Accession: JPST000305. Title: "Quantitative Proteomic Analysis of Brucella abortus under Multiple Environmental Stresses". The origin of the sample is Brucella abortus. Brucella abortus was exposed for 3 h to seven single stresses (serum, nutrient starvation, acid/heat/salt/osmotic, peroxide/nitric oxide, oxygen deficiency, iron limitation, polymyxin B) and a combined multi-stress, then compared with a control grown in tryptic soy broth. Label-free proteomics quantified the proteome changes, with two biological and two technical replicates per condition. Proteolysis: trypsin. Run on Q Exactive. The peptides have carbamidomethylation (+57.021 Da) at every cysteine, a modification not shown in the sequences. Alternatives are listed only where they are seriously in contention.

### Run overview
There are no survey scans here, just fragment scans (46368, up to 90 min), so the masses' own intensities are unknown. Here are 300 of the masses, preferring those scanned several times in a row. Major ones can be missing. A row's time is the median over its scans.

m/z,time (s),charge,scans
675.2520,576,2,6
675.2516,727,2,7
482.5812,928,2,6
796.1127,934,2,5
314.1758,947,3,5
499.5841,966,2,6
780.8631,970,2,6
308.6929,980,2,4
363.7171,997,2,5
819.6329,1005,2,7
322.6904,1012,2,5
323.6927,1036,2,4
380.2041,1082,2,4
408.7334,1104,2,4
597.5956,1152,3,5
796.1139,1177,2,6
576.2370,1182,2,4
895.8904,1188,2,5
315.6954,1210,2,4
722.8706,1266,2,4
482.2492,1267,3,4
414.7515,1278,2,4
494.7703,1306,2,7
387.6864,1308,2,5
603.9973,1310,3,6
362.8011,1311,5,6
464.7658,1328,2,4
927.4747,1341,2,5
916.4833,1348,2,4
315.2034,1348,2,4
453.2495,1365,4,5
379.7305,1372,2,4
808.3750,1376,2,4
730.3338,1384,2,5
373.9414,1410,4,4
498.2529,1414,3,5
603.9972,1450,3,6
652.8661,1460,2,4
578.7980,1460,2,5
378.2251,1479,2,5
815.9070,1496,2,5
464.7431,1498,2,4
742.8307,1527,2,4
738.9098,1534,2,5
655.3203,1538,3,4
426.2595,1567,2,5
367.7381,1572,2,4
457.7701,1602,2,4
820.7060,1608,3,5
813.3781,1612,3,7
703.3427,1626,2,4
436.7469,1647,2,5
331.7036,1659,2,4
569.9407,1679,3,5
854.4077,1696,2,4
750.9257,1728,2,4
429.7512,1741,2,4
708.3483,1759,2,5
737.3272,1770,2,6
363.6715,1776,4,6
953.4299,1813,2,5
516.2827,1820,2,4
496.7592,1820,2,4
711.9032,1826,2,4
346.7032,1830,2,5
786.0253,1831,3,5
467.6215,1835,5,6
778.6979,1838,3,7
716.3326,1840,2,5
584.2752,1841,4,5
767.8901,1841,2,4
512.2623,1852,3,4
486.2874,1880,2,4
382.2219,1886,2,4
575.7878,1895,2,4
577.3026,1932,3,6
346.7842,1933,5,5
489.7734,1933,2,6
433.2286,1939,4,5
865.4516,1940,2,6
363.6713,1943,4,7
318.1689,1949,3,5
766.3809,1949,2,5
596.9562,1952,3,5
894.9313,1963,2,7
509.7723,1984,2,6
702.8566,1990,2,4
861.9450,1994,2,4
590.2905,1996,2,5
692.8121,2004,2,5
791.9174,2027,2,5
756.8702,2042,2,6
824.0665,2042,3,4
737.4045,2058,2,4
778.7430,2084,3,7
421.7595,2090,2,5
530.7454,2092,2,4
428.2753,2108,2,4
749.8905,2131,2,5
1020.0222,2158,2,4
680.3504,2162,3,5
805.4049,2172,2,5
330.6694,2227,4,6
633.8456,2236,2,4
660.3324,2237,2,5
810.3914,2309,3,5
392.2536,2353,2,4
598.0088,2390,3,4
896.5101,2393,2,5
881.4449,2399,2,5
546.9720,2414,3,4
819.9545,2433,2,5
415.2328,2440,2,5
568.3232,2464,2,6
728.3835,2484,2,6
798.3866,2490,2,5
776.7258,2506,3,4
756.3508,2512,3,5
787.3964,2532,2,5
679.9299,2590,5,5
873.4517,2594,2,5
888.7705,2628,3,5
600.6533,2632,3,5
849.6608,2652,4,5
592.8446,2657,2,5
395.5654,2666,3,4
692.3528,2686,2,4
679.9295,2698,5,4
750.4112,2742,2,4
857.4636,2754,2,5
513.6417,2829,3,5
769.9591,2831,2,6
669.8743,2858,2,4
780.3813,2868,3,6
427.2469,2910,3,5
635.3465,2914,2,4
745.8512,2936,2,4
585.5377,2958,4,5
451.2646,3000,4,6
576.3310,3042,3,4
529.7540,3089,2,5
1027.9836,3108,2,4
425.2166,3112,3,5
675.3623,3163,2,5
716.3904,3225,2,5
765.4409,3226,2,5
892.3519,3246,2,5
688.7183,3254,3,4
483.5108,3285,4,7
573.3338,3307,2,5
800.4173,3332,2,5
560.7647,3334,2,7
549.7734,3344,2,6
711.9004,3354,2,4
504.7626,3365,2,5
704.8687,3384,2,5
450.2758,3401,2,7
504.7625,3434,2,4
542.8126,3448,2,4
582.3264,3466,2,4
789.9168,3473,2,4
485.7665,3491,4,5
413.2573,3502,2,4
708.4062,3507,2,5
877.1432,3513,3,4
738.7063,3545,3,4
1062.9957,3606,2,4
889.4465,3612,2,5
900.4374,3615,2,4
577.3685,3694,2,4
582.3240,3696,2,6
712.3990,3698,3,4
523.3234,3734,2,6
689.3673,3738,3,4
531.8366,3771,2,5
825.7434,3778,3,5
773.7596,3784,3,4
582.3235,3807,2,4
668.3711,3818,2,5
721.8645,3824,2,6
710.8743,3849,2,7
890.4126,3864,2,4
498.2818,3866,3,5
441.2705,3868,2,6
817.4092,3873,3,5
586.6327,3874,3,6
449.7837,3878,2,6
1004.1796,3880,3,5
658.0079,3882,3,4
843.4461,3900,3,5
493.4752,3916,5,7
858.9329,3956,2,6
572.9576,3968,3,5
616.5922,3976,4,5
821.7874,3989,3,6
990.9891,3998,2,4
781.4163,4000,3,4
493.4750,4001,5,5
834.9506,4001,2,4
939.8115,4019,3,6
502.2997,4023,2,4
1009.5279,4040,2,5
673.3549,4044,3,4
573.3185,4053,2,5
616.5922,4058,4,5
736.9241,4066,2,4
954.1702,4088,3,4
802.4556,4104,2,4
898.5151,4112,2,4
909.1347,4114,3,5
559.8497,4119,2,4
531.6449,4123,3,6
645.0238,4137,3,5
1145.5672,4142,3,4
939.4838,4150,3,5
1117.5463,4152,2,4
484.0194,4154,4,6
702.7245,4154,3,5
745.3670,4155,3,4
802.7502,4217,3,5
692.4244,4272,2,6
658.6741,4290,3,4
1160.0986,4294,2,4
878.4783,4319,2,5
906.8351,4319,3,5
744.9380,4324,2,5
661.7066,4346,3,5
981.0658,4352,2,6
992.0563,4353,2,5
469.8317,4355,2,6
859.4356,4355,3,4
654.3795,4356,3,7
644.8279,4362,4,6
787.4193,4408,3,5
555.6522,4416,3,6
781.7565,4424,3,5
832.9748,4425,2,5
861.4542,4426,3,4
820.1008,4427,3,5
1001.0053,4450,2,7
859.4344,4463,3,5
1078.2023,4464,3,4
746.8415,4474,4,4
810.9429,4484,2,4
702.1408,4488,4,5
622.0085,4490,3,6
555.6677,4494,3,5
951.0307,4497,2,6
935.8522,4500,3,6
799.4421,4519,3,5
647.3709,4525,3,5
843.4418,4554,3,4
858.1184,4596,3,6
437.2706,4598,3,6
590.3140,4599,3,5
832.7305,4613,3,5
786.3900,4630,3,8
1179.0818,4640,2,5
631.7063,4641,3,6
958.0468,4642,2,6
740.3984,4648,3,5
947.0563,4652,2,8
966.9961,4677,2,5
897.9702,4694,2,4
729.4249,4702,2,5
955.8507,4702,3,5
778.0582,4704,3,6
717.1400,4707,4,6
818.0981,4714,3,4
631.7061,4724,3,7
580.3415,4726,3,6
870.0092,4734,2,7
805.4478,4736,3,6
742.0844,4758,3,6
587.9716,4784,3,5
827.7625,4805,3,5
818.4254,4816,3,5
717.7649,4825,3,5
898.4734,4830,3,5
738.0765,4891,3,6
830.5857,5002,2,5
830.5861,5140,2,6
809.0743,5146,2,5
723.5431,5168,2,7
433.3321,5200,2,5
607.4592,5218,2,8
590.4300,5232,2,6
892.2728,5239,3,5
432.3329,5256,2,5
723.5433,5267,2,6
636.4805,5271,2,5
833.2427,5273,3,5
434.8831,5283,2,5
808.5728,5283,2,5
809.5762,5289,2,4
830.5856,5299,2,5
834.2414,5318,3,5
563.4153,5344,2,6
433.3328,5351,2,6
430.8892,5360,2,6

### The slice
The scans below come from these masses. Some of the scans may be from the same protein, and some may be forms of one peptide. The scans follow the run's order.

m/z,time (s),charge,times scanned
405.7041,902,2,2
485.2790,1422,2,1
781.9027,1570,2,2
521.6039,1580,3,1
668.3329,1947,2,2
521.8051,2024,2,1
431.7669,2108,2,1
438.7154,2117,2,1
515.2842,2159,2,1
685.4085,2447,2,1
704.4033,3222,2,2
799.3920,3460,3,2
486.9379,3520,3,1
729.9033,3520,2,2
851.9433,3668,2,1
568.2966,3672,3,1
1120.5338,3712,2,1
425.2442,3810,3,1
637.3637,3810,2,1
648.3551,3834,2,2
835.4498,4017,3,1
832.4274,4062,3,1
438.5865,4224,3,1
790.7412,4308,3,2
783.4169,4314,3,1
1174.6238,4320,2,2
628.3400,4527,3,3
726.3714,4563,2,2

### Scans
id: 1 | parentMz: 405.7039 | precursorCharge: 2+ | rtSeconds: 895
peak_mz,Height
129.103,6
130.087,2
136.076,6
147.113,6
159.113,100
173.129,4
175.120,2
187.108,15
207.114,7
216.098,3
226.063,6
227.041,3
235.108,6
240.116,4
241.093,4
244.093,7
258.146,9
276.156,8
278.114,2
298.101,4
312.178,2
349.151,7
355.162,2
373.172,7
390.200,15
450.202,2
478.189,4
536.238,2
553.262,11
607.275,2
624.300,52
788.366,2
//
Plausible peptides:
#1 SVAYNEK (confidence 0.99)
Protein: Histidinol-phosphate aminotransferase (hisC, Q57AR7)
Fragment annotation:
* 147.11 = y1
* 276.16 = y2
* 390.20 = y3
* 553.26 = y4
* 624.30 = y5
* 187.11 = b2
* 258.15 = b3
* 129.10 = y1-H2O
* 130.09 = y1-NH3
* 373.17 = y3-NH3
* 536.24 = y4-NH3
* 607.28 = y5-NH3
* 159.11 = a2
* 207.11 = internal AY-CO
* 216.10 = internal NE-CO
* 235.11 = internal AY
* 244.09 = internal NE
* 278.11 = internal YN
* 349.15 = internal AYN
* 136.08 = Y immonium

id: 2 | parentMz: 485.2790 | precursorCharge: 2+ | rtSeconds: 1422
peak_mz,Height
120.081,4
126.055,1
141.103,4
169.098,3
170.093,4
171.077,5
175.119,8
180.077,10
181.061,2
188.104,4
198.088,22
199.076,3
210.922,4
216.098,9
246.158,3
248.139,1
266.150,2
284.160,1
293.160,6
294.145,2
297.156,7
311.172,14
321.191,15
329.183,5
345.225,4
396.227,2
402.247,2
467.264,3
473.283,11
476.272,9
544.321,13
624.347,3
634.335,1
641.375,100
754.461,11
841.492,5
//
Plausible peptides:
#1 QSIPAQVAR (confidence 0.99)
Protein: NADH-quinone oxidoreductase subunit J (nuoJ, Q57DU2)
Fragment annotation:
* 175.12 = y1
* 246.16 = y2
* 345.23 = y3
* 473.28 = y4
* 544.32 = y5
* 641.38 = y6
* 321.19 = y6^2
* 754.46 = y7
* 841.49 = y8
* 216.10 = b2
* 329.18 = b3
* 624.35 = y6-NH3
* 198.09 = b2-H2O
* 311.17 = b3-H2O
* 188.10 = a2
* 476.27 = p-H2O^2
* 141.10 = internal PA-CO
* 169.10 = internal PA
* 297.16 = internal PAQ
* 396.23 = internal PAQV
* 467.26 = internal PAQVA

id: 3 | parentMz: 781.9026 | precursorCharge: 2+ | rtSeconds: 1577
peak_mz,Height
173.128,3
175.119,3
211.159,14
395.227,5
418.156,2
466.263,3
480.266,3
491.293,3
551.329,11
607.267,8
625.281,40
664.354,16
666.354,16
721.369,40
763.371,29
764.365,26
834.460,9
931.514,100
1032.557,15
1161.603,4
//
Plausible peptides:
#1 LSSNETPLGPSPHAR (confidence 0.99)
Protein: Histidinol-phosphate aminotransferase (hisC, Q57AR7)
Fragment annotation:
* 175.12 = y1
* 480.27 = y4
* 664.35 = y6
* 721.37 = y7
* 834.46 = y8
* 931.51 = y9
* 466.26 = y9^2
* 1032.56 = y10
* 1161.60 = y11
* 173.13 = a2
* 418.16 = internal SSNE

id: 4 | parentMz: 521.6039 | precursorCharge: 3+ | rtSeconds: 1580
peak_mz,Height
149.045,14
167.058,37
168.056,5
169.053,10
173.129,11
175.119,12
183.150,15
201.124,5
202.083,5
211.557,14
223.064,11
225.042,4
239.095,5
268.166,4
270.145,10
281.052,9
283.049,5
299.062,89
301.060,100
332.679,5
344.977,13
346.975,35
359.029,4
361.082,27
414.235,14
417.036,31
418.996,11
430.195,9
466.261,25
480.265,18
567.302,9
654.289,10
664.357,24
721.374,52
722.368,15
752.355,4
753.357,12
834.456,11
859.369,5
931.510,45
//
The same neutral mass as scan 3, in a different charge state and at about the same time. Recurring here: scan 3's y1, y4, y6, y7, y8, y9 and y9^2.
Plausible peptides:
#1 LSSNETPLGPSPHAR (confidence 0.99)
Protein: Histidinol-phosphate aminotransferase (hisC, Q57AR7)
Fragment annotation:
* 175.12 = y1
* 480.27 = y4
* 567.30 = y5
* 664.36 = y6
* 332.68 = y6^2
* 721.37 = y7
* 834.46 = y8
* 931.51 = y9
* 466.26 = y9^2
* 201.12 = b2
* 270.15 = b3-H2O
* 173.13 = a2
* 268.17 = internal PLG

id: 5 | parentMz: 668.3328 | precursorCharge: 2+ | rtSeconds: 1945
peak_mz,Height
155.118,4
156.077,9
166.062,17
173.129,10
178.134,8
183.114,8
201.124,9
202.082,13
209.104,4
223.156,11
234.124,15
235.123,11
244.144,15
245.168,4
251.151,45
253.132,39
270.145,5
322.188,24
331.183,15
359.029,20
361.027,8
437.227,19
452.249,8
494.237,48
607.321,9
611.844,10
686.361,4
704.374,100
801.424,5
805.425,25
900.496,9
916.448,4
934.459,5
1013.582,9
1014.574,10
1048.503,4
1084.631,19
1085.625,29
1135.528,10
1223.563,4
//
Relative to scan 4, this peptide measures about 227.14 Da lighter. Shared peaks include scan 4's b2. Moved by the same mass: scan 4's y4 to 253.13 (y2 here), y7 to 494.24 (y5 here), y8 to 607.32 (y6 here), y9 to 704.37 (y7 here).
Plausible peptides:
#1 LSSNETPLGPSPH (confidence 0.99)
Protein: Histidinol-phosphate aminotransferase (hisC, Q57AR7)
Fragment annotation:
* 156.08 = y1
* 253.13 = y2
* 494.24 = y5
* 607.32 = y6
* 704.37 = y7
* 805.43 = y8
* 934.46 = y9
* 1048.50 = y10
* 1135.53 = y11
* 201.12 = b2
* 686.36 = y7-H2O
* 916.45 = y9-H2O
* 183.11 = b2-H2O
* 270.15 = b3-H2O
* 173.13 = a2
* 202.08 = internal SN
* 452.25 = internal PLGPS

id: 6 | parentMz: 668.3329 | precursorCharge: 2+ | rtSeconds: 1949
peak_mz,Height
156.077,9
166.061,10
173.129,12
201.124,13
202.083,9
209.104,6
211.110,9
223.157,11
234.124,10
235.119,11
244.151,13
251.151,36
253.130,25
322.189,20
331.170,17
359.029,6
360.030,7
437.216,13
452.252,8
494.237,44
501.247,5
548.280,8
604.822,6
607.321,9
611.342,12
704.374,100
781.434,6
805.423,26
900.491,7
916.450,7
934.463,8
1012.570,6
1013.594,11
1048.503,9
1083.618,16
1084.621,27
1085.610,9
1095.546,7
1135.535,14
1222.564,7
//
The same precursor as scan 5 and at about the same time. Recurring here: that scan's y2, y5, y6, y7, y8, y9, y10 and y11.
Plausible peptides:
#1 LSSNETPLGPSPH (confidence 0.99)
Protein: Histidinol-phosphate aminotransferase (hisC, Q57AR7)
Fragment annotation:
* 156.08 = y1
* 253.13 = y2
* 437.22 = y4
* 494.24 = y5
* 607.32 = y6
* 704.37 = y7
* 805.42 = y8
* 934.46 = y9
* 1048.50 = y10
* 1135.54 = y11
* 1222.56 = y12
* 201.12 = b2
* 235.12 = y2-H2O
* 916.45 = y9-H2O
* 173.13 = a2
* 202.08 = internal SN
* 452.25 = internal PLGPS

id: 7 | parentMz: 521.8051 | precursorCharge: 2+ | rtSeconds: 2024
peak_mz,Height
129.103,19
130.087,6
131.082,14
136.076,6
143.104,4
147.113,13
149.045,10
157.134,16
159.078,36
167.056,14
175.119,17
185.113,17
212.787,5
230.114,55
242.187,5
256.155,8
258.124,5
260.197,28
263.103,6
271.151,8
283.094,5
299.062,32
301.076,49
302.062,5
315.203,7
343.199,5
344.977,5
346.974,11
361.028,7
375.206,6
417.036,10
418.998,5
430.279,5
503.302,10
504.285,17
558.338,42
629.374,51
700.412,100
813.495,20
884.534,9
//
Plausible peptides:
#1 SAAIAAGAAAIR (confidence 0.99)
Protein: Histidinol-phosphate aminotransferase (hisC, Q57AR7)
Fragment annotation:
* 175.12 = y1
* 430.28 = y4
* 558.34 = y6
* 629.37 = y7
* 700.41 = y8
* 813.50 = y9
* 884.53 = y10
* 159.08 = b2
* 230.11 = b3
* 343.20 = b4
* 131.08 = a2
* 315.20 = a4

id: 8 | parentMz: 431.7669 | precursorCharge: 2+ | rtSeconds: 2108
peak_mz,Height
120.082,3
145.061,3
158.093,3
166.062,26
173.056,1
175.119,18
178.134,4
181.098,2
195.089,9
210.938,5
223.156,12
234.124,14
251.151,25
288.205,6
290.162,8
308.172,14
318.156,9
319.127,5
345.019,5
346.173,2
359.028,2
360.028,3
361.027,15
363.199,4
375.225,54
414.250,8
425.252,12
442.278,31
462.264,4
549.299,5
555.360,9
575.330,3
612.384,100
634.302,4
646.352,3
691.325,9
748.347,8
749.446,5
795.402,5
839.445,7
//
Plausible peptides:
#1 IHGLPGLR (confidence 0.99)
Protein: Histidinol-phosphate aminotransferase (hisC, Q57AR7)
Fragment annotation:
* 175.12 = y1
* 288.21 = y2
* 442.28 = y4
* 555.36 = y5
* 612.38 = y6
* 749.45 = y7
* 375.23 = y7^2
* 251.15 = b2
* 308.17 = b3
* 575.33 = b6
* 158.09 = y1-NH3
* 425.25 = y4-NH3
* 290.16 = b3-H2O
* 223.16 = a2
* 195.09 = internal HG

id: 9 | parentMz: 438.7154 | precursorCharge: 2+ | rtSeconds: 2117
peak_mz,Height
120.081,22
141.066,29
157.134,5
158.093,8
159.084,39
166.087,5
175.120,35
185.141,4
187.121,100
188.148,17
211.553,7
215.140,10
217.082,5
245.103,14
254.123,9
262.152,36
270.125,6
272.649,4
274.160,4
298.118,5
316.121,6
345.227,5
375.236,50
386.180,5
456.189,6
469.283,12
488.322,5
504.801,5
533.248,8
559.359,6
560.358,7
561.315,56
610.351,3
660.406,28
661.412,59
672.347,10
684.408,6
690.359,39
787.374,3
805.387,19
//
Plausible peptides:
#1 ADEWLSR (confidence 0.99)
Protein: Histidinol-phosphate aminotransferase (hisC, Q57AR7)
Fragment annotation:
* 175.12 = y1
* 262.15 = y2
* 375.24 = y3
* 561.32 = y4
* 690.36 = y5
* 805.39 = y6
* 158.09 = y1-NH3
* 272.65 = y4-NH3^2
* 672.35 = y5-H2O
* 787.37 = y6-H2O

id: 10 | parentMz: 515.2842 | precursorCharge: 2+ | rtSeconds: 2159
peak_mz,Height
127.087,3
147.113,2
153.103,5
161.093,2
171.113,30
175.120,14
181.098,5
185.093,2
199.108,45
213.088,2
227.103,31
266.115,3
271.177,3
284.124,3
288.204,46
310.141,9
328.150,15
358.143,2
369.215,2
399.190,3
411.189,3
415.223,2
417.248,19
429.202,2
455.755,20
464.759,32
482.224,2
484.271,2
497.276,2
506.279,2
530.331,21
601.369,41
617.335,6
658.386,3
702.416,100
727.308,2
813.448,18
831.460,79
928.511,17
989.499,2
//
Plausible peptides:
#1 TPETAIEIR (confidence 0.99)
Protein: NADH-quinone oxidoreductase subunit J (nuoJ, Q57DU2)
Fragment annotation:
* 175.12 = y1
* 288.20 = y2
* 417.25 = y3
* 530.33 = y4
* 601.37 = y5
* 702.42 = y6
* 831.46 = y7
* 928.51 = y8
* 464.76 = y8^2
* 199.11 = b2
* 328.15 = b3
* 429.20 = b4
* 271.18 = y2-NH3
* 813.45 = y7-H2O
* 455.76 = y8-H2O^2
* 181.10 = b2-H2O
* 310.14 = b3-H2O
* 411.19 = b4-H2O
* 482.22 = b5-H2O
* 171.11 = a2
* 506.28 = p-H2O^2
* 227.10 = internal PE
* 399.19 = internal PETA
* 415.22 = internal ETAI

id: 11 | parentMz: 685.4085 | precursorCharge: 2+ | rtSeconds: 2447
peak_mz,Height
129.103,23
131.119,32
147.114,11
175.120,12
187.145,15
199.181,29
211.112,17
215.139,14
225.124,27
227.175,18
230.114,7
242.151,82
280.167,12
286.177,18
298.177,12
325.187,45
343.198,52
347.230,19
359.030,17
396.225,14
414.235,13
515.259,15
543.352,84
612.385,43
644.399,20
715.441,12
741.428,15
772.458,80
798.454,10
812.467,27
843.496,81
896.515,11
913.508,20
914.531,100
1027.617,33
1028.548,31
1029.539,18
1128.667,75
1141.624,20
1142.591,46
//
Plausible peptides:
#1 IQTLAAGATPVTVK (confidence 0.99)
Protein: Histidinol-phosphate aminotransferase (hisC, Q57AR7)
Fragment annotation:
* 147.11 = y1
* 347.23 = y3
* 543.35 = y5
* 644.40 = y6
* 715.44 = y7
* 772.46 = y8
* 843.50 = y9
* 914.53 = y10
* 1027.62 = y11
* 1128.67 = y12
* 242.15 = b2
* 343.20 = b3
* 129.10 = y1-H2O
* 896.52 = y10-H2O
* 225.12 = b2-NH3
* 325.19 = b3-H2O
* 187.15 = internal TL-CO
* 215.14 = internal TL
* 230.11 = internal QT
* 280.17 = internal TPV-H2O
* 286.18 = internal TLA
* 298.18 = internal TPV
* 414.24 = internal QTLA

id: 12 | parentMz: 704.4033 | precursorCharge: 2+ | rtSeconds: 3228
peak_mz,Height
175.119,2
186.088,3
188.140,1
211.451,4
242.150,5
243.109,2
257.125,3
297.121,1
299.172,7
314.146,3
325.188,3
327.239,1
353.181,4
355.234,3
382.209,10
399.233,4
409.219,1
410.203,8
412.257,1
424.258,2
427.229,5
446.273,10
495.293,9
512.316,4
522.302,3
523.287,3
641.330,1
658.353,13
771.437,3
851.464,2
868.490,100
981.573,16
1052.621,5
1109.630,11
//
Plausible peptides:
#1 LGQGALPIPDVATR (confidence 0.99)
Protein: NADH-quinone oxidoreductase subunit J (nuoJ, Q57DU2)
Fragment annotation:
* 175.12 = y1
* 446.27 = y4
* 658.35 = y6
* 771.44 = y7
* 868.49 = y8
* 981.57 = y9
* 1052.62 = y10
* 1109.63 = y11
* 299.17 = b3
* 427.23 = b5
* 641.33 = y6-NH3
* 851.46 = y8-NH3
* 409.22 = b5-H2O
* 410.20 = b5-NH3
* 522.30 = b6-H2O
* 523.29 = b6-NH3
* 399.23 = a5
* 186.09 = internal GQ
* 242.15 = internal GAL
* 243.11 = internal GQG
* 257.13 = internal QGA
* 314.15 = internal GQGA

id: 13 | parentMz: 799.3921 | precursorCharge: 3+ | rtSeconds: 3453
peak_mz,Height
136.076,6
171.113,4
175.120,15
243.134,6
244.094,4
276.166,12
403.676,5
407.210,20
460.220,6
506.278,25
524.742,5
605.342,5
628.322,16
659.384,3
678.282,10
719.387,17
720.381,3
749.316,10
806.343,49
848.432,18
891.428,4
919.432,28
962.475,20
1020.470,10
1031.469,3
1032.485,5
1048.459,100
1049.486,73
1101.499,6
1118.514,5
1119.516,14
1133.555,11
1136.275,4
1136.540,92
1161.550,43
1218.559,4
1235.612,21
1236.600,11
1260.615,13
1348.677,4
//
Plausible peptides:
#1 RNDYEAGLELVSSNENVVMTR (confidence 0.99)
Protein: Histidinol-phosphate aminotransferase (hisC, Q57AR7)
Fragment annotation:
* 175.12 = y1
* 276.17 = y2
* 407.21 = y3
* 506.28 = y4
* 605.34 = y5
* 719.39 = y6
* 848.43 = y7
* 962.48 = y8
* 1049.49 = y9
* 1136.54 = y10
* 1235.61 = y11
* 1348.68 = y12
* 678.28 = b5
* 749.32 = b6
* 806.34 = b7
* 403.68 = b7^2
* 919.43 = b8
* 460.22 = b8^2
* 1048.46 = b9
* 524.74 = b9^2
* 1161.55 = b10
* 1260.62 = b11
* 1032.49 = y9-NH3
* 1118.51 = y10-H2O
* 1119.52 = y10-NH3
* 1218.56 = y11-NH3
* 891.43 = a8
* 1020.47 = a9
* 1133.56 = a10
* 171.11 = internal GL
* 243.13 = internal LE
* 244.09 = internal NE
* 136.08 = Y immonium

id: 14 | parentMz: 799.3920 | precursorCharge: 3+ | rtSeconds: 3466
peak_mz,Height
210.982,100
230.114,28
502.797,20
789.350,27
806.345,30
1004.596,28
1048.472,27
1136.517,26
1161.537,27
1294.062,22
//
The same precursor as scan 13 and at about the same time. Recurring here: that scan's b7, b9, b10 and y10.
Plausible peptides:
#1 RNDYEAGLELVSSNENVVMTR (confidence 0.60)
Protein: Histidinol-phosphate aminotransferase (hisC, Q57AR7), if the peptide is right
Fragment annotation:
* 1136.52 = y10
* 806.35 = b7
* 1048.47 = b9
* 1161.54 = b10

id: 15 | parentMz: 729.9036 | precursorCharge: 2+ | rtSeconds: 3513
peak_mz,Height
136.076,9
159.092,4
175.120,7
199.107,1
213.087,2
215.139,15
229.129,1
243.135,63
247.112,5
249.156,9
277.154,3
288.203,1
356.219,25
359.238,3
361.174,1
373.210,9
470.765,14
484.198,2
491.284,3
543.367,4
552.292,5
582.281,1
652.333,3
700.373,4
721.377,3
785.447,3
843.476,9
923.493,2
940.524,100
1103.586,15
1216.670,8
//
Plausible peptides:
#1 LELYPDGQALALR (confidence 0.99)
Protein: Histidinol-phosphate aminotransferase (hisC, Q57AR7)
Fragment annotation:
* 175.12 = y1
* 288.20 = y2
* 359.24 = y3
* 543.37 = y5
* 843.48 = y8
* 940.52 = y9
* 470.77 = y9^2
* 1103.59 = y10
* 552.29 = y10^2
* 1216.67 = y11
* 243.14 = b2
* 356.22 = b3
* 923.49 = y9-NH3
* 215.14 = a2
* 213.09 = internal PD
* 277.15 = internal LY
* 136.08 = Y immonium

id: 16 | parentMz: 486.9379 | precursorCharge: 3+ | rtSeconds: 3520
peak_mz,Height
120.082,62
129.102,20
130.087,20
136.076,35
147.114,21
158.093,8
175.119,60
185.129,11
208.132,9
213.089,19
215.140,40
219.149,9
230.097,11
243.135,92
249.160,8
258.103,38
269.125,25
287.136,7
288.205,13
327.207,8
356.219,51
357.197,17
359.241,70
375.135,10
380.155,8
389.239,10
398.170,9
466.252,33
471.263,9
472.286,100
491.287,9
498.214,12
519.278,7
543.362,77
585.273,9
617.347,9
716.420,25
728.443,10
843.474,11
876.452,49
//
The same neutral mass as scan 15, in a different charge state and at about the same time. The peaks in common include scan 15's b2, b3, y1, y2, y3, y5 and y8.
Plausible peptides:
#1 LELYPDGQALALR (confidence 0.99)
Protein: Histidinol-phosphate aminotransferase (hisC, Q57AR7)
Fragment annotation:
* 175.12 = y1
* 288.21 = y2
* 359.24 = y3
* 543.36 = y5
* 728.44 = y7
* 843.47 = y8
* 243.14 = b2
* 356.22 = b3
* 519.28 = b4
* 158.09 = y1-NH3
* 215.14 = a2
* 491.29 = a4
* 185.13 = internal AL
* 213.09 = internal PD
* 398.17 = internal PDGQ
* 136.08 = Y immonium

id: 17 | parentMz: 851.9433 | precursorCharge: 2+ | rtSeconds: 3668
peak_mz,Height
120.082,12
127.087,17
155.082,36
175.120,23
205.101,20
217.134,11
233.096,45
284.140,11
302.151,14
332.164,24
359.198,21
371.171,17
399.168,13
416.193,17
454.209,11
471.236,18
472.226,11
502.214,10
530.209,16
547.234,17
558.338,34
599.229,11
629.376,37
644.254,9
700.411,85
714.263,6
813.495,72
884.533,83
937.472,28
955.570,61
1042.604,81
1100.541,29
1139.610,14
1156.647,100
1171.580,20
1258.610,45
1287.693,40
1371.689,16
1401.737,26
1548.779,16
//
Compared with scan 7, this peptide measures about 660.28 Da heavier. Shared peaks include that scan's y1, y6, y7, y8, y9 and y10.
Plausible peptides:
#1 GPFNMNSAAIAAGAAAIR (confidence 0.99)
Protein: Histidinol-phosphate aminotransferase (hisC, Q57AR7)
Fragment annotation:
* 175.12 = y1
* 558.34 = y6
* 629.38 = y7
* 700.41 = y8
* 813.50 = y9
* 884.53 = y10
* 955.57 = y11
* 1042.60 = y12
* 1156.65 = y13
* 1287.69 = y14
* 1401.74 = y15
* 155.08 = b2
* 302.15 = b3
* 416.19 = b4
* 547.23 = b5
* 1139.61 = y13-NH3
* 284.14 = b3-H2O
* 399.17 = b4-NH3
* 530.21 = b5-NH3
* 644.25 = b6-NH3
* 127.09 = a2
* 120.08 = F immonium
Likely also present: TMVISAYSFTEVAQR, charge 2, m/z 851.93; its peaks: b2 233.10, b3 332.16, y8 937.47, y9 1100.54, y10 1171.58, y11 1258.61, y12 1371.69

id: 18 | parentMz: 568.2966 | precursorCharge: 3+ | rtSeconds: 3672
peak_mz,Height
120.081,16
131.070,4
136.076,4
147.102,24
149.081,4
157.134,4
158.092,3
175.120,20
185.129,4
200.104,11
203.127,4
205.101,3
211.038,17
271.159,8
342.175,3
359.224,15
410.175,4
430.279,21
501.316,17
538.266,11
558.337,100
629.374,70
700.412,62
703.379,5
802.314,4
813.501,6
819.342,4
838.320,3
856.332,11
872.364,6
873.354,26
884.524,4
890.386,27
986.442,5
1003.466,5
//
The same neutral mass as scan 17, in a different charge state and at about the same time. Recurring here: that scan's y1, y6, y7, y8 and y9.
Plausible peptides:
#1 GPFNMNSAAIAAGAAAIR (confidence 0.90)
Protein: Histidinol-phosphate aminotransferase (hisC, Q57AR7)
Fragment annotation:
* 175.12 = y1
* 430.28 = y4
* 501.32 = y5
* 558.34 = y6
* 629.37 = y7
* 700.41 = y8
* 813.50 = y9
* 819.34 = b8
* 890.39 = b9
* 1003.47 = b10
* 158.09 = y1-NH3
* 271.16 = y6-NH3^2
* 802.31 = b8-NH3
* 873.35 = b9-NH3
* 986.44 = b10-NH3
* 157.13 = internal AI-CO
* 185.13 = internal AI
* 200.10 = internal AAG
* 120.08 = F immonium

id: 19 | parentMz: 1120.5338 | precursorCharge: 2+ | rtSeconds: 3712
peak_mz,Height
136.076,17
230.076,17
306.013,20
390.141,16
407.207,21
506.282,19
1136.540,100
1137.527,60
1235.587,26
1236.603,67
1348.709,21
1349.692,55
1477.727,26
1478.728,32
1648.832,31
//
Against scan 13, this peptide measures about 156.10 Da lighter. Shared peaks include that scan's y3, y4, y10 and y11.
Plausible peptides:
#1 NDYEAGLELVSSNENVVMTR (confidence 0.90)
Protein: Histidinol-phosphate aminotransferase (hisC, Q57AR7)
Fragment annotation:
* 407.21 = y3
* 506.28 = y4
* 1136.54 = y10
* 1235.59 = y11
* 1348.71 = y12
* 1477.73 = y13
* 230.08 = b2
* 136.08 = Y immonium
* 1478.73 = y13 13C

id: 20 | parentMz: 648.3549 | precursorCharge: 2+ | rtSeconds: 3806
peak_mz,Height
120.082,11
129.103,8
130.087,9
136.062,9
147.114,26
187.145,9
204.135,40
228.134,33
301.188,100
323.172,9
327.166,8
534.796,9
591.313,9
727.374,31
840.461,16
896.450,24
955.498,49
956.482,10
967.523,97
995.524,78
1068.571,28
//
Plausible peptides:
#1 AGVLDIAAYVPGK, carrying a sodium ion in place of a proton (+21.982 Da) at an undetermined site (confidence 0.90)
Protein: Histidinol-phosphate aminotransferase (hisC, Q57AR7)
Fragment annotation:
* 147.11 = y1
* 204.14 = y2
* 301.19 = y3
* 955.50 = y9
* 1068.57 = y10
* 534.80 = y10^2
* 228.13 = b3
* 591.31 = b6
* 896.45 = b9
* 995.52 = b10
* 129.10 = y1-H2O
* 130.09 = y1-NH3
* 967.52 = a10

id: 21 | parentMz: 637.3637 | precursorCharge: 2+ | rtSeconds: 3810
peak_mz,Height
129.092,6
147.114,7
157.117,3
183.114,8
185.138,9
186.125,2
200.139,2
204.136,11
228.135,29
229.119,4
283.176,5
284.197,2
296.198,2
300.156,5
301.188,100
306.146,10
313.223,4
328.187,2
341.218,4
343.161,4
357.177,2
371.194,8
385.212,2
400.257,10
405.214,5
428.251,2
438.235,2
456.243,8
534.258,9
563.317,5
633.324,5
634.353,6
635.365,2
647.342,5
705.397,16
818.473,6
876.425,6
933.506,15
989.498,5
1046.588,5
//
Compared with scan 20, this peptide measures about 21.98 Da lighter. Recurring here: that scan's b3, y1, y2 and y3. Moved by the same mass: scan 20's y9 to 933.51, y10 to 1046.59.
Plausible peptides:
#1 AGVLDIAAYVPGK (confidence 0.99)
Protein: Histidinol-phosphate aminotransferase (hisC, Q57AR7)
Fragment annotation:
* 147.11 = y1
* 204.14 = y2
* 301.19 = y3
* 400.26 = y4
* 563.32 = y5
* 634.35 = y6
* 705.40 = y7
* 818.47 = y8
* 933.51 = y9
* 1046.59 = y10
* 228.14 = b3
* 341.22 = b4
* 456.24 = b5
* 186.13 = y2-H2O
* 283.18 = y3-H2O
* 438.24 = b5-H2O
* 200.14 = a3
* 313.22 = a4
* 428.25 = a5
* 229.12 = internal LD
* 300.16 = internal DIA
* 306.15 = internal AAY
* 328.19 = internal VLD
* 371.19 = internal DIAA
* 385.21 = internal GVLD
* 405.21 = internal AAYV

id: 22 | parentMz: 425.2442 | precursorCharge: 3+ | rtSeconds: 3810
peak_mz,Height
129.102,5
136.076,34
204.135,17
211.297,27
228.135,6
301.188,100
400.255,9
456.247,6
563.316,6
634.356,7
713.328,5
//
Same neutral mass as scan 21, in a different charge state and at about the same time. The peaks in common include that scan's b3, b5, y2, y3, y4, y5 and y6.
Plausible peptides:
#1 AGVLDIAAYVPGK (confidence 0.99)
Protein: Histidinol-phosphate aminotransferase (hisC, Q57AR7)
Fragment annotation:
* 204.14 = y2
* 301.19 = y3
* 400.26 = y4
* 563.32 = y5
* 634.36 = y6
* 228.14 = b3
* 456.25 = b5
* 129.10 = y1-H2O
* 136.08 = Y immonium

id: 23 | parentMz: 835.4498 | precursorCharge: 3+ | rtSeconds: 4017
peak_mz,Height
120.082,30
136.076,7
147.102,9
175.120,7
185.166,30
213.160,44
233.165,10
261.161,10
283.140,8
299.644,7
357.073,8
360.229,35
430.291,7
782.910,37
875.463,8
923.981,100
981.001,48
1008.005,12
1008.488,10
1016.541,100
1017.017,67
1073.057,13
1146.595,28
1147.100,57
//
Plausible peptides:
#1 IVFIANPANPTGTYLPFEEVRR (confidence 0.90)
Protein: Histidinol-phosphate aminotransferase (hisC, Q57AR7)
Fragment annotation:
* 175.12 = y1
* 430.29 = y3
* 782.91 = y13^2
* 875.46 = y15^2
* 923.98 = y16^2
* 981.00 = y17^2
* 1073.06 = y19^2
* 1146.60 = y20^2
* 213.16 = b2
* 360.23 = b3
* 1008.01 = y18-NH3^2
* 185.17 = a2
* 233.17 = internal FI-CO
* 261.16 = internal FI
* 283.14 = internal ANP
* 120.08 = F immonium
* 136.08 = Y immonium
* 1147.10 = y20^2 13C

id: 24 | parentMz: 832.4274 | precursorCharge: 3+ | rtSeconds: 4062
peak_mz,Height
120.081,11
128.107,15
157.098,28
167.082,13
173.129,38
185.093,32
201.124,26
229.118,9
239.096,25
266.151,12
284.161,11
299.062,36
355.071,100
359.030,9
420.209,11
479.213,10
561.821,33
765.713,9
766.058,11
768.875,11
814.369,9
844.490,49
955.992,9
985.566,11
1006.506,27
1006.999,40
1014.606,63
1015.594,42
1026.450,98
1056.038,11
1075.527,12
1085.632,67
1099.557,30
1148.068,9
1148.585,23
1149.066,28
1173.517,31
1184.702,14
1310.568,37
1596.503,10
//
Plausible peptides:
#1 VTPSVTNFLLIHFPDDAAHSADK (confidence 0.99)
Protein: Histidinol-phosphate aminotransferase (hisC, Q57AR7)
Fragment annotation:
* 420.21 = y4
* 814.37 = y8
* 1026.45 = y10
* 1173.52 = y11
* 1310.57 = y12
* 768.88 = y14^2
* 955.99 = y17^2
* 1006.51 = y18^2
* 1056.04 = y19^2
* 1099.56 = y20^2
* 1148.07 = y21^2
* 201.12 = b2
* 173.13 = a2
* 266.15 = internal PSV-H2O
* 284.16 = internal PSV
* 120.08 = F immonium
* 1007.00 = y18^2 13C
Likely also present: FTTEVAGISELGLIGR, charge 2, m/z 831.96; its peaks: b4 479.21, y8 844.49, y11 1085.63, b11 1148.59, y12 1184.70

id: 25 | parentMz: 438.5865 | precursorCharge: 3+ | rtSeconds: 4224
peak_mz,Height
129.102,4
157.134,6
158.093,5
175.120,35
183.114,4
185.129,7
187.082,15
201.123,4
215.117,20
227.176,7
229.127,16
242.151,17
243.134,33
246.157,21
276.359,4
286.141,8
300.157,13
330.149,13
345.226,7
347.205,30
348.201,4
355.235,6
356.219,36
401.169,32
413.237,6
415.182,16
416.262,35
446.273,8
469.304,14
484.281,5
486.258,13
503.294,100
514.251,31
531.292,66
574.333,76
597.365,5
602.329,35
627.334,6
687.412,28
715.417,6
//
Plausible peptides:
#1 IDVDAILAGVTAR (confidence 0.99)
Protein: Histidinol-phosphate aminotransferase (hisC, Q57AR7)
Fragment annotation:
* 175.12 = y1
* 246.16 = y2
* 347.21 = y3
* 446.27 = y4
* 503.29 = y5
* 574.33 = y6
* 687.41 = y7
* 514.25 = b5
* 627.33 = b6
* 158.09 = y1-NH3
* 229.13 = y2-NH3
* 201.12 = a2
* 486.26 = a5
* 157.13 = internal AI-CO
* 185.13 = internal AI
* 227.18 = internal IL
* 242.15 = internal LAG
* 286.14 = internal VDA
* 300.16 = internal DAI
* 355.24 = internal ILAG
* 401.17 = internal DVDA
* 413.24 = internal DAIL
Likely also present: LELLQIADAVAR, charge 3, m/z 437.93; its peaks: b2 243.13, y3 345.23, b3 356.22, y4 416.26, b4 469.30, y5 531.29, b5 597.37, y6 602.33

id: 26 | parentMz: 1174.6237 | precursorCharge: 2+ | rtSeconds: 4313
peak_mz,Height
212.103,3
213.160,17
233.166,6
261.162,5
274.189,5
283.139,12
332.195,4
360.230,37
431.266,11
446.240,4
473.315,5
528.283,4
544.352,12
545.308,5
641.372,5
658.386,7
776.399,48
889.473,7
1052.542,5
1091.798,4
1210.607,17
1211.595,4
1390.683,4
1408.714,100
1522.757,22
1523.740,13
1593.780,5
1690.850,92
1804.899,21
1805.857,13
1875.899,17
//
Against scan 23, the neutral mass is about 156.09 Da lighter. Recurring here: scan 23's b2 and b3. Moved by the same mass: that scan's y3 to 274.19 (y2 here).
Plausible peptides:
#1 IVFIANPANPTGTYLPFEEVR (confidence 0.99)
Protein: Histidinol-phosphate aminotransferase (hisC, Q57AR7)
Fragment annotation:
* 274.19 = y2
* 776.40 = y6
* 889.47 = y7
* 1052.54 = y8
* 1210.61 = y10
* 1408.71 = y12
* 1522.76 = y13
* 1593.78 = y14
* 1690.85 = y15
* 1804.90 = y16
* 1875.90 = y17
* 213.16 = b2
* 360.23 = b3
* 473.32 = b4
* 544.35 = b5
* 658.39 = b6
* 1390.68 = y12-H2O
* 641.37 = b6-NH3
* 212.10 = internal NP
* 233.17 = internal FI-CO
* 261.16 = internal FI
* 283.14 = internal ANP
* 332.20 = internal FIA
* 431.27 = internal VFIA
* 446.24 = internal FIAN

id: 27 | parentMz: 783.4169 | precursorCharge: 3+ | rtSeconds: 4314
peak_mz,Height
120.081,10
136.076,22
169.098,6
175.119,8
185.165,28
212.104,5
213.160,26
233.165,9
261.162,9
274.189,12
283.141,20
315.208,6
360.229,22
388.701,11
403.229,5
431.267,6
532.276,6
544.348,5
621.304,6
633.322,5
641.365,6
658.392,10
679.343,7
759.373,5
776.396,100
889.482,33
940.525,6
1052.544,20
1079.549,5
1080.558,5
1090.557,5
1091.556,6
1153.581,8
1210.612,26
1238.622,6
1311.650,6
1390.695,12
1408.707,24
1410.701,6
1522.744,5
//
The same neutral mass as scan 26, at another charge and at about the same time. Recurring here: scan 26's b6, y2, y6, y7, y8, y10, y12 and y13.
Plausible peptides:
#1 IVFIANPANPTGTYLPFEEVR (confidence 0.99)
Protein: Histidinol-phosphate aminotransferase (hisC, Q57AR7)
Fragment annotation:
* 175.12 = y1
* 274.19 = y2
* 403.23 = y3
* 532.28 = y4
* 679.34 = y5
* 776.40 = y6
* 388.70 = y6^2
* 889.48 = y7
* 1052.54 = y8
* 1153.58 = y9
* 1210.61 = y10
* 1311.65 = y11
* 1408.71 = y12
* 1522.74 = y13
* 213.16 = b2
* 360.23 = b3
* 544.35 = b5
* 658.39 = b6
* 940.53 = b9
* 759.37 = y6-NH3
* 1390.70 = y12-H2O
* 641.37 = b6-NH3
* 185.17 = a2
* 169.10 = internal PA
* 212.10 = internal NP
* 233.17 = internal FI-CO
* 261.16 = internal FI
* 283.14 = internal ANP
* 431.27 = internal VFIA
* 633.32 = internal PTGTYL
* 120.08 = F immonium
* 136.08 = Y immonium

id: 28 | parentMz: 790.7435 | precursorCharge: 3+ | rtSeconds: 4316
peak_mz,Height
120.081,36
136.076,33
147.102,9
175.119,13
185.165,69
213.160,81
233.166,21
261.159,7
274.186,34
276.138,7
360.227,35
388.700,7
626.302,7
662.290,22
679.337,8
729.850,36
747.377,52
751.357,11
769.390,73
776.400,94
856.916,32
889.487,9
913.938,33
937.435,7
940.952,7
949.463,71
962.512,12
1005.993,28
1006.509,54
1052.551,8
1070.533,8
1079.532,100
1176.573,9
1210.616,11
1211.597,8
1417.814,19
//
Plausible peptides: none found

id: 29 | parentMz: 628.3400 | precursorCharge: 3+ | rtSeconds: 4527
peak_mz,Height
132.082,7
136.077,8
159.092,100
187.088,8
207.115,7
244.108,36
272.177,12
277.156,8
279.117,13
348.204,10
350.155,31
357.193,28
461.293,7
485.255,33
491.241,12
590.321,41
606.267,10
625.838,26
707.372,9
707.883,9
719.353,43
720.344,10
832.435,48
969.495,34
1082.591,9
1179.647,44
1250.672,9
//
Plausible peptides:
#1 IGWIYAPLHIIDAMNR (confidence 0.99)
Protein: Histidinol-phosphate aminotransferase (hisC, Q57AR7)
Fragment annotation:
* 491.24 = y4
* 606.27 = y5
* 719.35 = y6
* 832.44 = y7
* 969.50 = y8
* 485.26 = y8^2
* 1082.59 = y9
* 1179.65 = y10
* 590.32 = y10^2
* 1250.67 = y11
* 625.84 = y11^2
* 707.37 = y12^2
* 357.19 = b3
* 244.11 = internal GW
* 277.16 = internal IY
* 348.20 = internal PLH
* 136.08 = Y immonium
* 159.09 = W immonium

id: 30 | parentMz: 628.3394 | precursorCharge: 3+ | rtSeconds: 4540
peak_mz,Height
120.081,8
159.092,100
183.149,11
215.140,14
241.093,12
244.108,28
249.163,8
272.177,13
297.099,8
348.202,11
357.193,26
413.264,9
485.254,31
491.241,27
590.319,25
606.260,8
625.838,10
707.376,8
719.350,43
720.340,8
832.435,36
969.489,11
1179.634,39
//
The same precursor as scan 29 and at about the same time. Shared peaks include scan 29's y6, y7, y8, y8^2, y10, y10^2, y11^2 and y12^2.
Plausible peptides:
#1 IGWIYAPLHIIDAMNR (confidence 0.99)
Protein: Histidinol-phosphate aminotransferase (hisC, Q57AR7)
Fragment annotation:
* 491.24 = y4
* 606.26 = y5
* 719.35 = y6
* 832.44 = y7
* 969.49 = y8
* 485.25 = y8^2
* 1179.63 = y10
* 590.32 = y10^2
* 625.84 = y11^2
* 707.38 = y12^2
* 357.19 = b3
* 244.11 = internal GW
* 348.20 = internal PLH
* 159.09 = W immonium

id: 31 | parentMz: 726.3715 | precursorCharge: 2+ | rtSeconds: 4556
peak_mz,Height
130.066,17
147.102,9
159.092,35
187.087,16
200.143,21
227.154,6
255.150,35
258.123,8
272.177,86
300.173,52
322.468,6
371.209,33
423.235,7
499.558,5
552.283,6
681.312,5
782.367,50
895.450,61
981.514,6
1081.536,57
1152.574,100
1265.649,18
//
Plausible peptides:
#1 WLAWLTEEFTR (confidence 0.99)
Protein: Histidinol-phosphate aminotransferase (hisC, Q57AR7)
Fragment annotation:
* 423.24 = y3
* 552.28 = y4
* 681.31 = y5
* 782.37 = y6
* 895.45 = y7
* 1081.54 = y8
* 1152.57 = y9
* 1265.65 = y10
* 300.17 = b2
* 371.21 = b3
* 272.18 = a2
* 258.12 = internal AW
* 159.09 = W immonium

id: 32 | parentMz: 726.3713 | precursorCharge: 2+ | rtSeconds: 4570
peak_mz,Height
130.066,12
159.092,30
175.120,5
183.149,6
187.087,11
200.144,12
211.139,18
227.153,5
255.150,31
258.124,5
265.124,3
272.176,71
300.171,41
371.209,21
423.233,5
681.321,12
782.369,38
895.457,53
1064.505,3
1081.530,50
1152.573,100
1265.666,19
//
The same precursor as scan 31 and at about the same time. Shared peaks include scan 31's b3, y3, y5, y6, y7, y8, y9 and y10.
Plausible peptides:
#1 WLAWLTEEFTR (confidence 0.99)
Protein: Histidinol-phosphate aminotransferase (hisC, Q57AR7)
Fragment annotation:
* 175.12 = y1
* 423.23 = y3
* 681.32 = y5
* 782.37 = y6
* 895.46 = y7
* 1081.53 = y8
* 1152.57 = y9
* 1265.67 = y10
* 300.17 = b2
* 371.21 = b3
* 1064.51 = y8-NH3
* 272.18 = a2
* 258.12 = internal AW
* 159.09 = W immonium

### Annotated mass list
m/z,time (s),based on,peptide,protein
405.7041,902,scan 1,SVAYNEK,hisC
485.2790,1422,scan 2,QSIPAQVAR,nuoJ
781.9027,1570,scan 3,LSSNETPLGPSPHAR,hisC
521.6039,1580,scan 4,LSSNETPLGPSPHAR,hisC
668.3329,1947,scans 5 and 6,LSSNETPLGPSPH,hisC
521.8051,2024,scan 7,SAAIAAGAAAIR,hisC
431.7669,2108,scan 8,IHGLPGLR,hisC
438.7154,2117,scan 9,ADEWLSR,hisC
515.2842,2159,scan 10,TPETAIEIR,nuoJ
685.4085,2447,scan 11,IQTLAAGATPVTVK,hisC
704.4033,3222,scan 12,LGQGALPIPDVATR,nuoJ
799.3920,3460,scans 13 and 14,RNDYEAGLELVSSNENVVMTR,hisC
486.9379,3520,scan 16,LELYPDGQALALR,hisC
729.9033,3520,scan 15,LELYPDGQALALR,hisC
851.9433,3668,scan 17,GPFNMNSAAIAAGAAAIR,hisC
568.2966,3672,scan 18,GPFNMNSAAIAAGAAAIR,hisC
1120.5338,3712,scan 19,NDYEAGLELVSSNENVVMTR,hisC
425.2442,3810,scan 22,AGVLDIAAYVPGK,hisC
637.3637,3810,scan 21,AGVLDIAAYVPGK,hisC
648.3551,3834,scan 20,AGVLDIAAYVPGK with a sodium ion in place of a proton (+21.982 Da) (unlocalised),hisC
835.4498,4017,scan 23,IVFIANPANPTGTYLPFEEVRR,hisC
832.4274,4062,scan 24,VTPSVTNFLLIHFPDDAAHSADK,hisC
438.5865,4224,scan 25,IDVDAILAGVTAR,hisC
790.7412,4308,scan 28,unlabelled,-
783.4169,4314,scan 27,IVFIANPANPTGTYLPFEEVR,hisC
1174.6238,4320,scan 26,IVFIANPANPTGTYLPFEEVR,hisC
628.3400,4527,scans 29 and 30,IGWIYAPLHIIDAMNR,hisC
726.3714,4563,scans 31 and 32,WLAWLTEEFTR,hisC

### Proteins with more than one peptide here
- Scans 1, 3, 4, 5, 6, 7, 8, 9, 11, 13, 15, 16, 17, 18, 19, 20, 21, 22, 23, 24, 25, 26, 27, 29, 30, 31 and 32: 18 peptides of Histidinol-phosphate aminotransferase (hisC, Q57AR7). These scans cover residues 11-23, 35-49, 59-71, 121-134, 140-152, 155-176, 199-219, 224-247, 250-267, 275-292 and 297-326 of its 365 residues. Scan 14 may belong here too.
- Scans 2, 10 and 12: 3 peptides of NADH-quinone oxidoreductase subunit J (nuoJ, Q57DU2). These scans cover residues 121-134 and 180-197 of its 205 residues.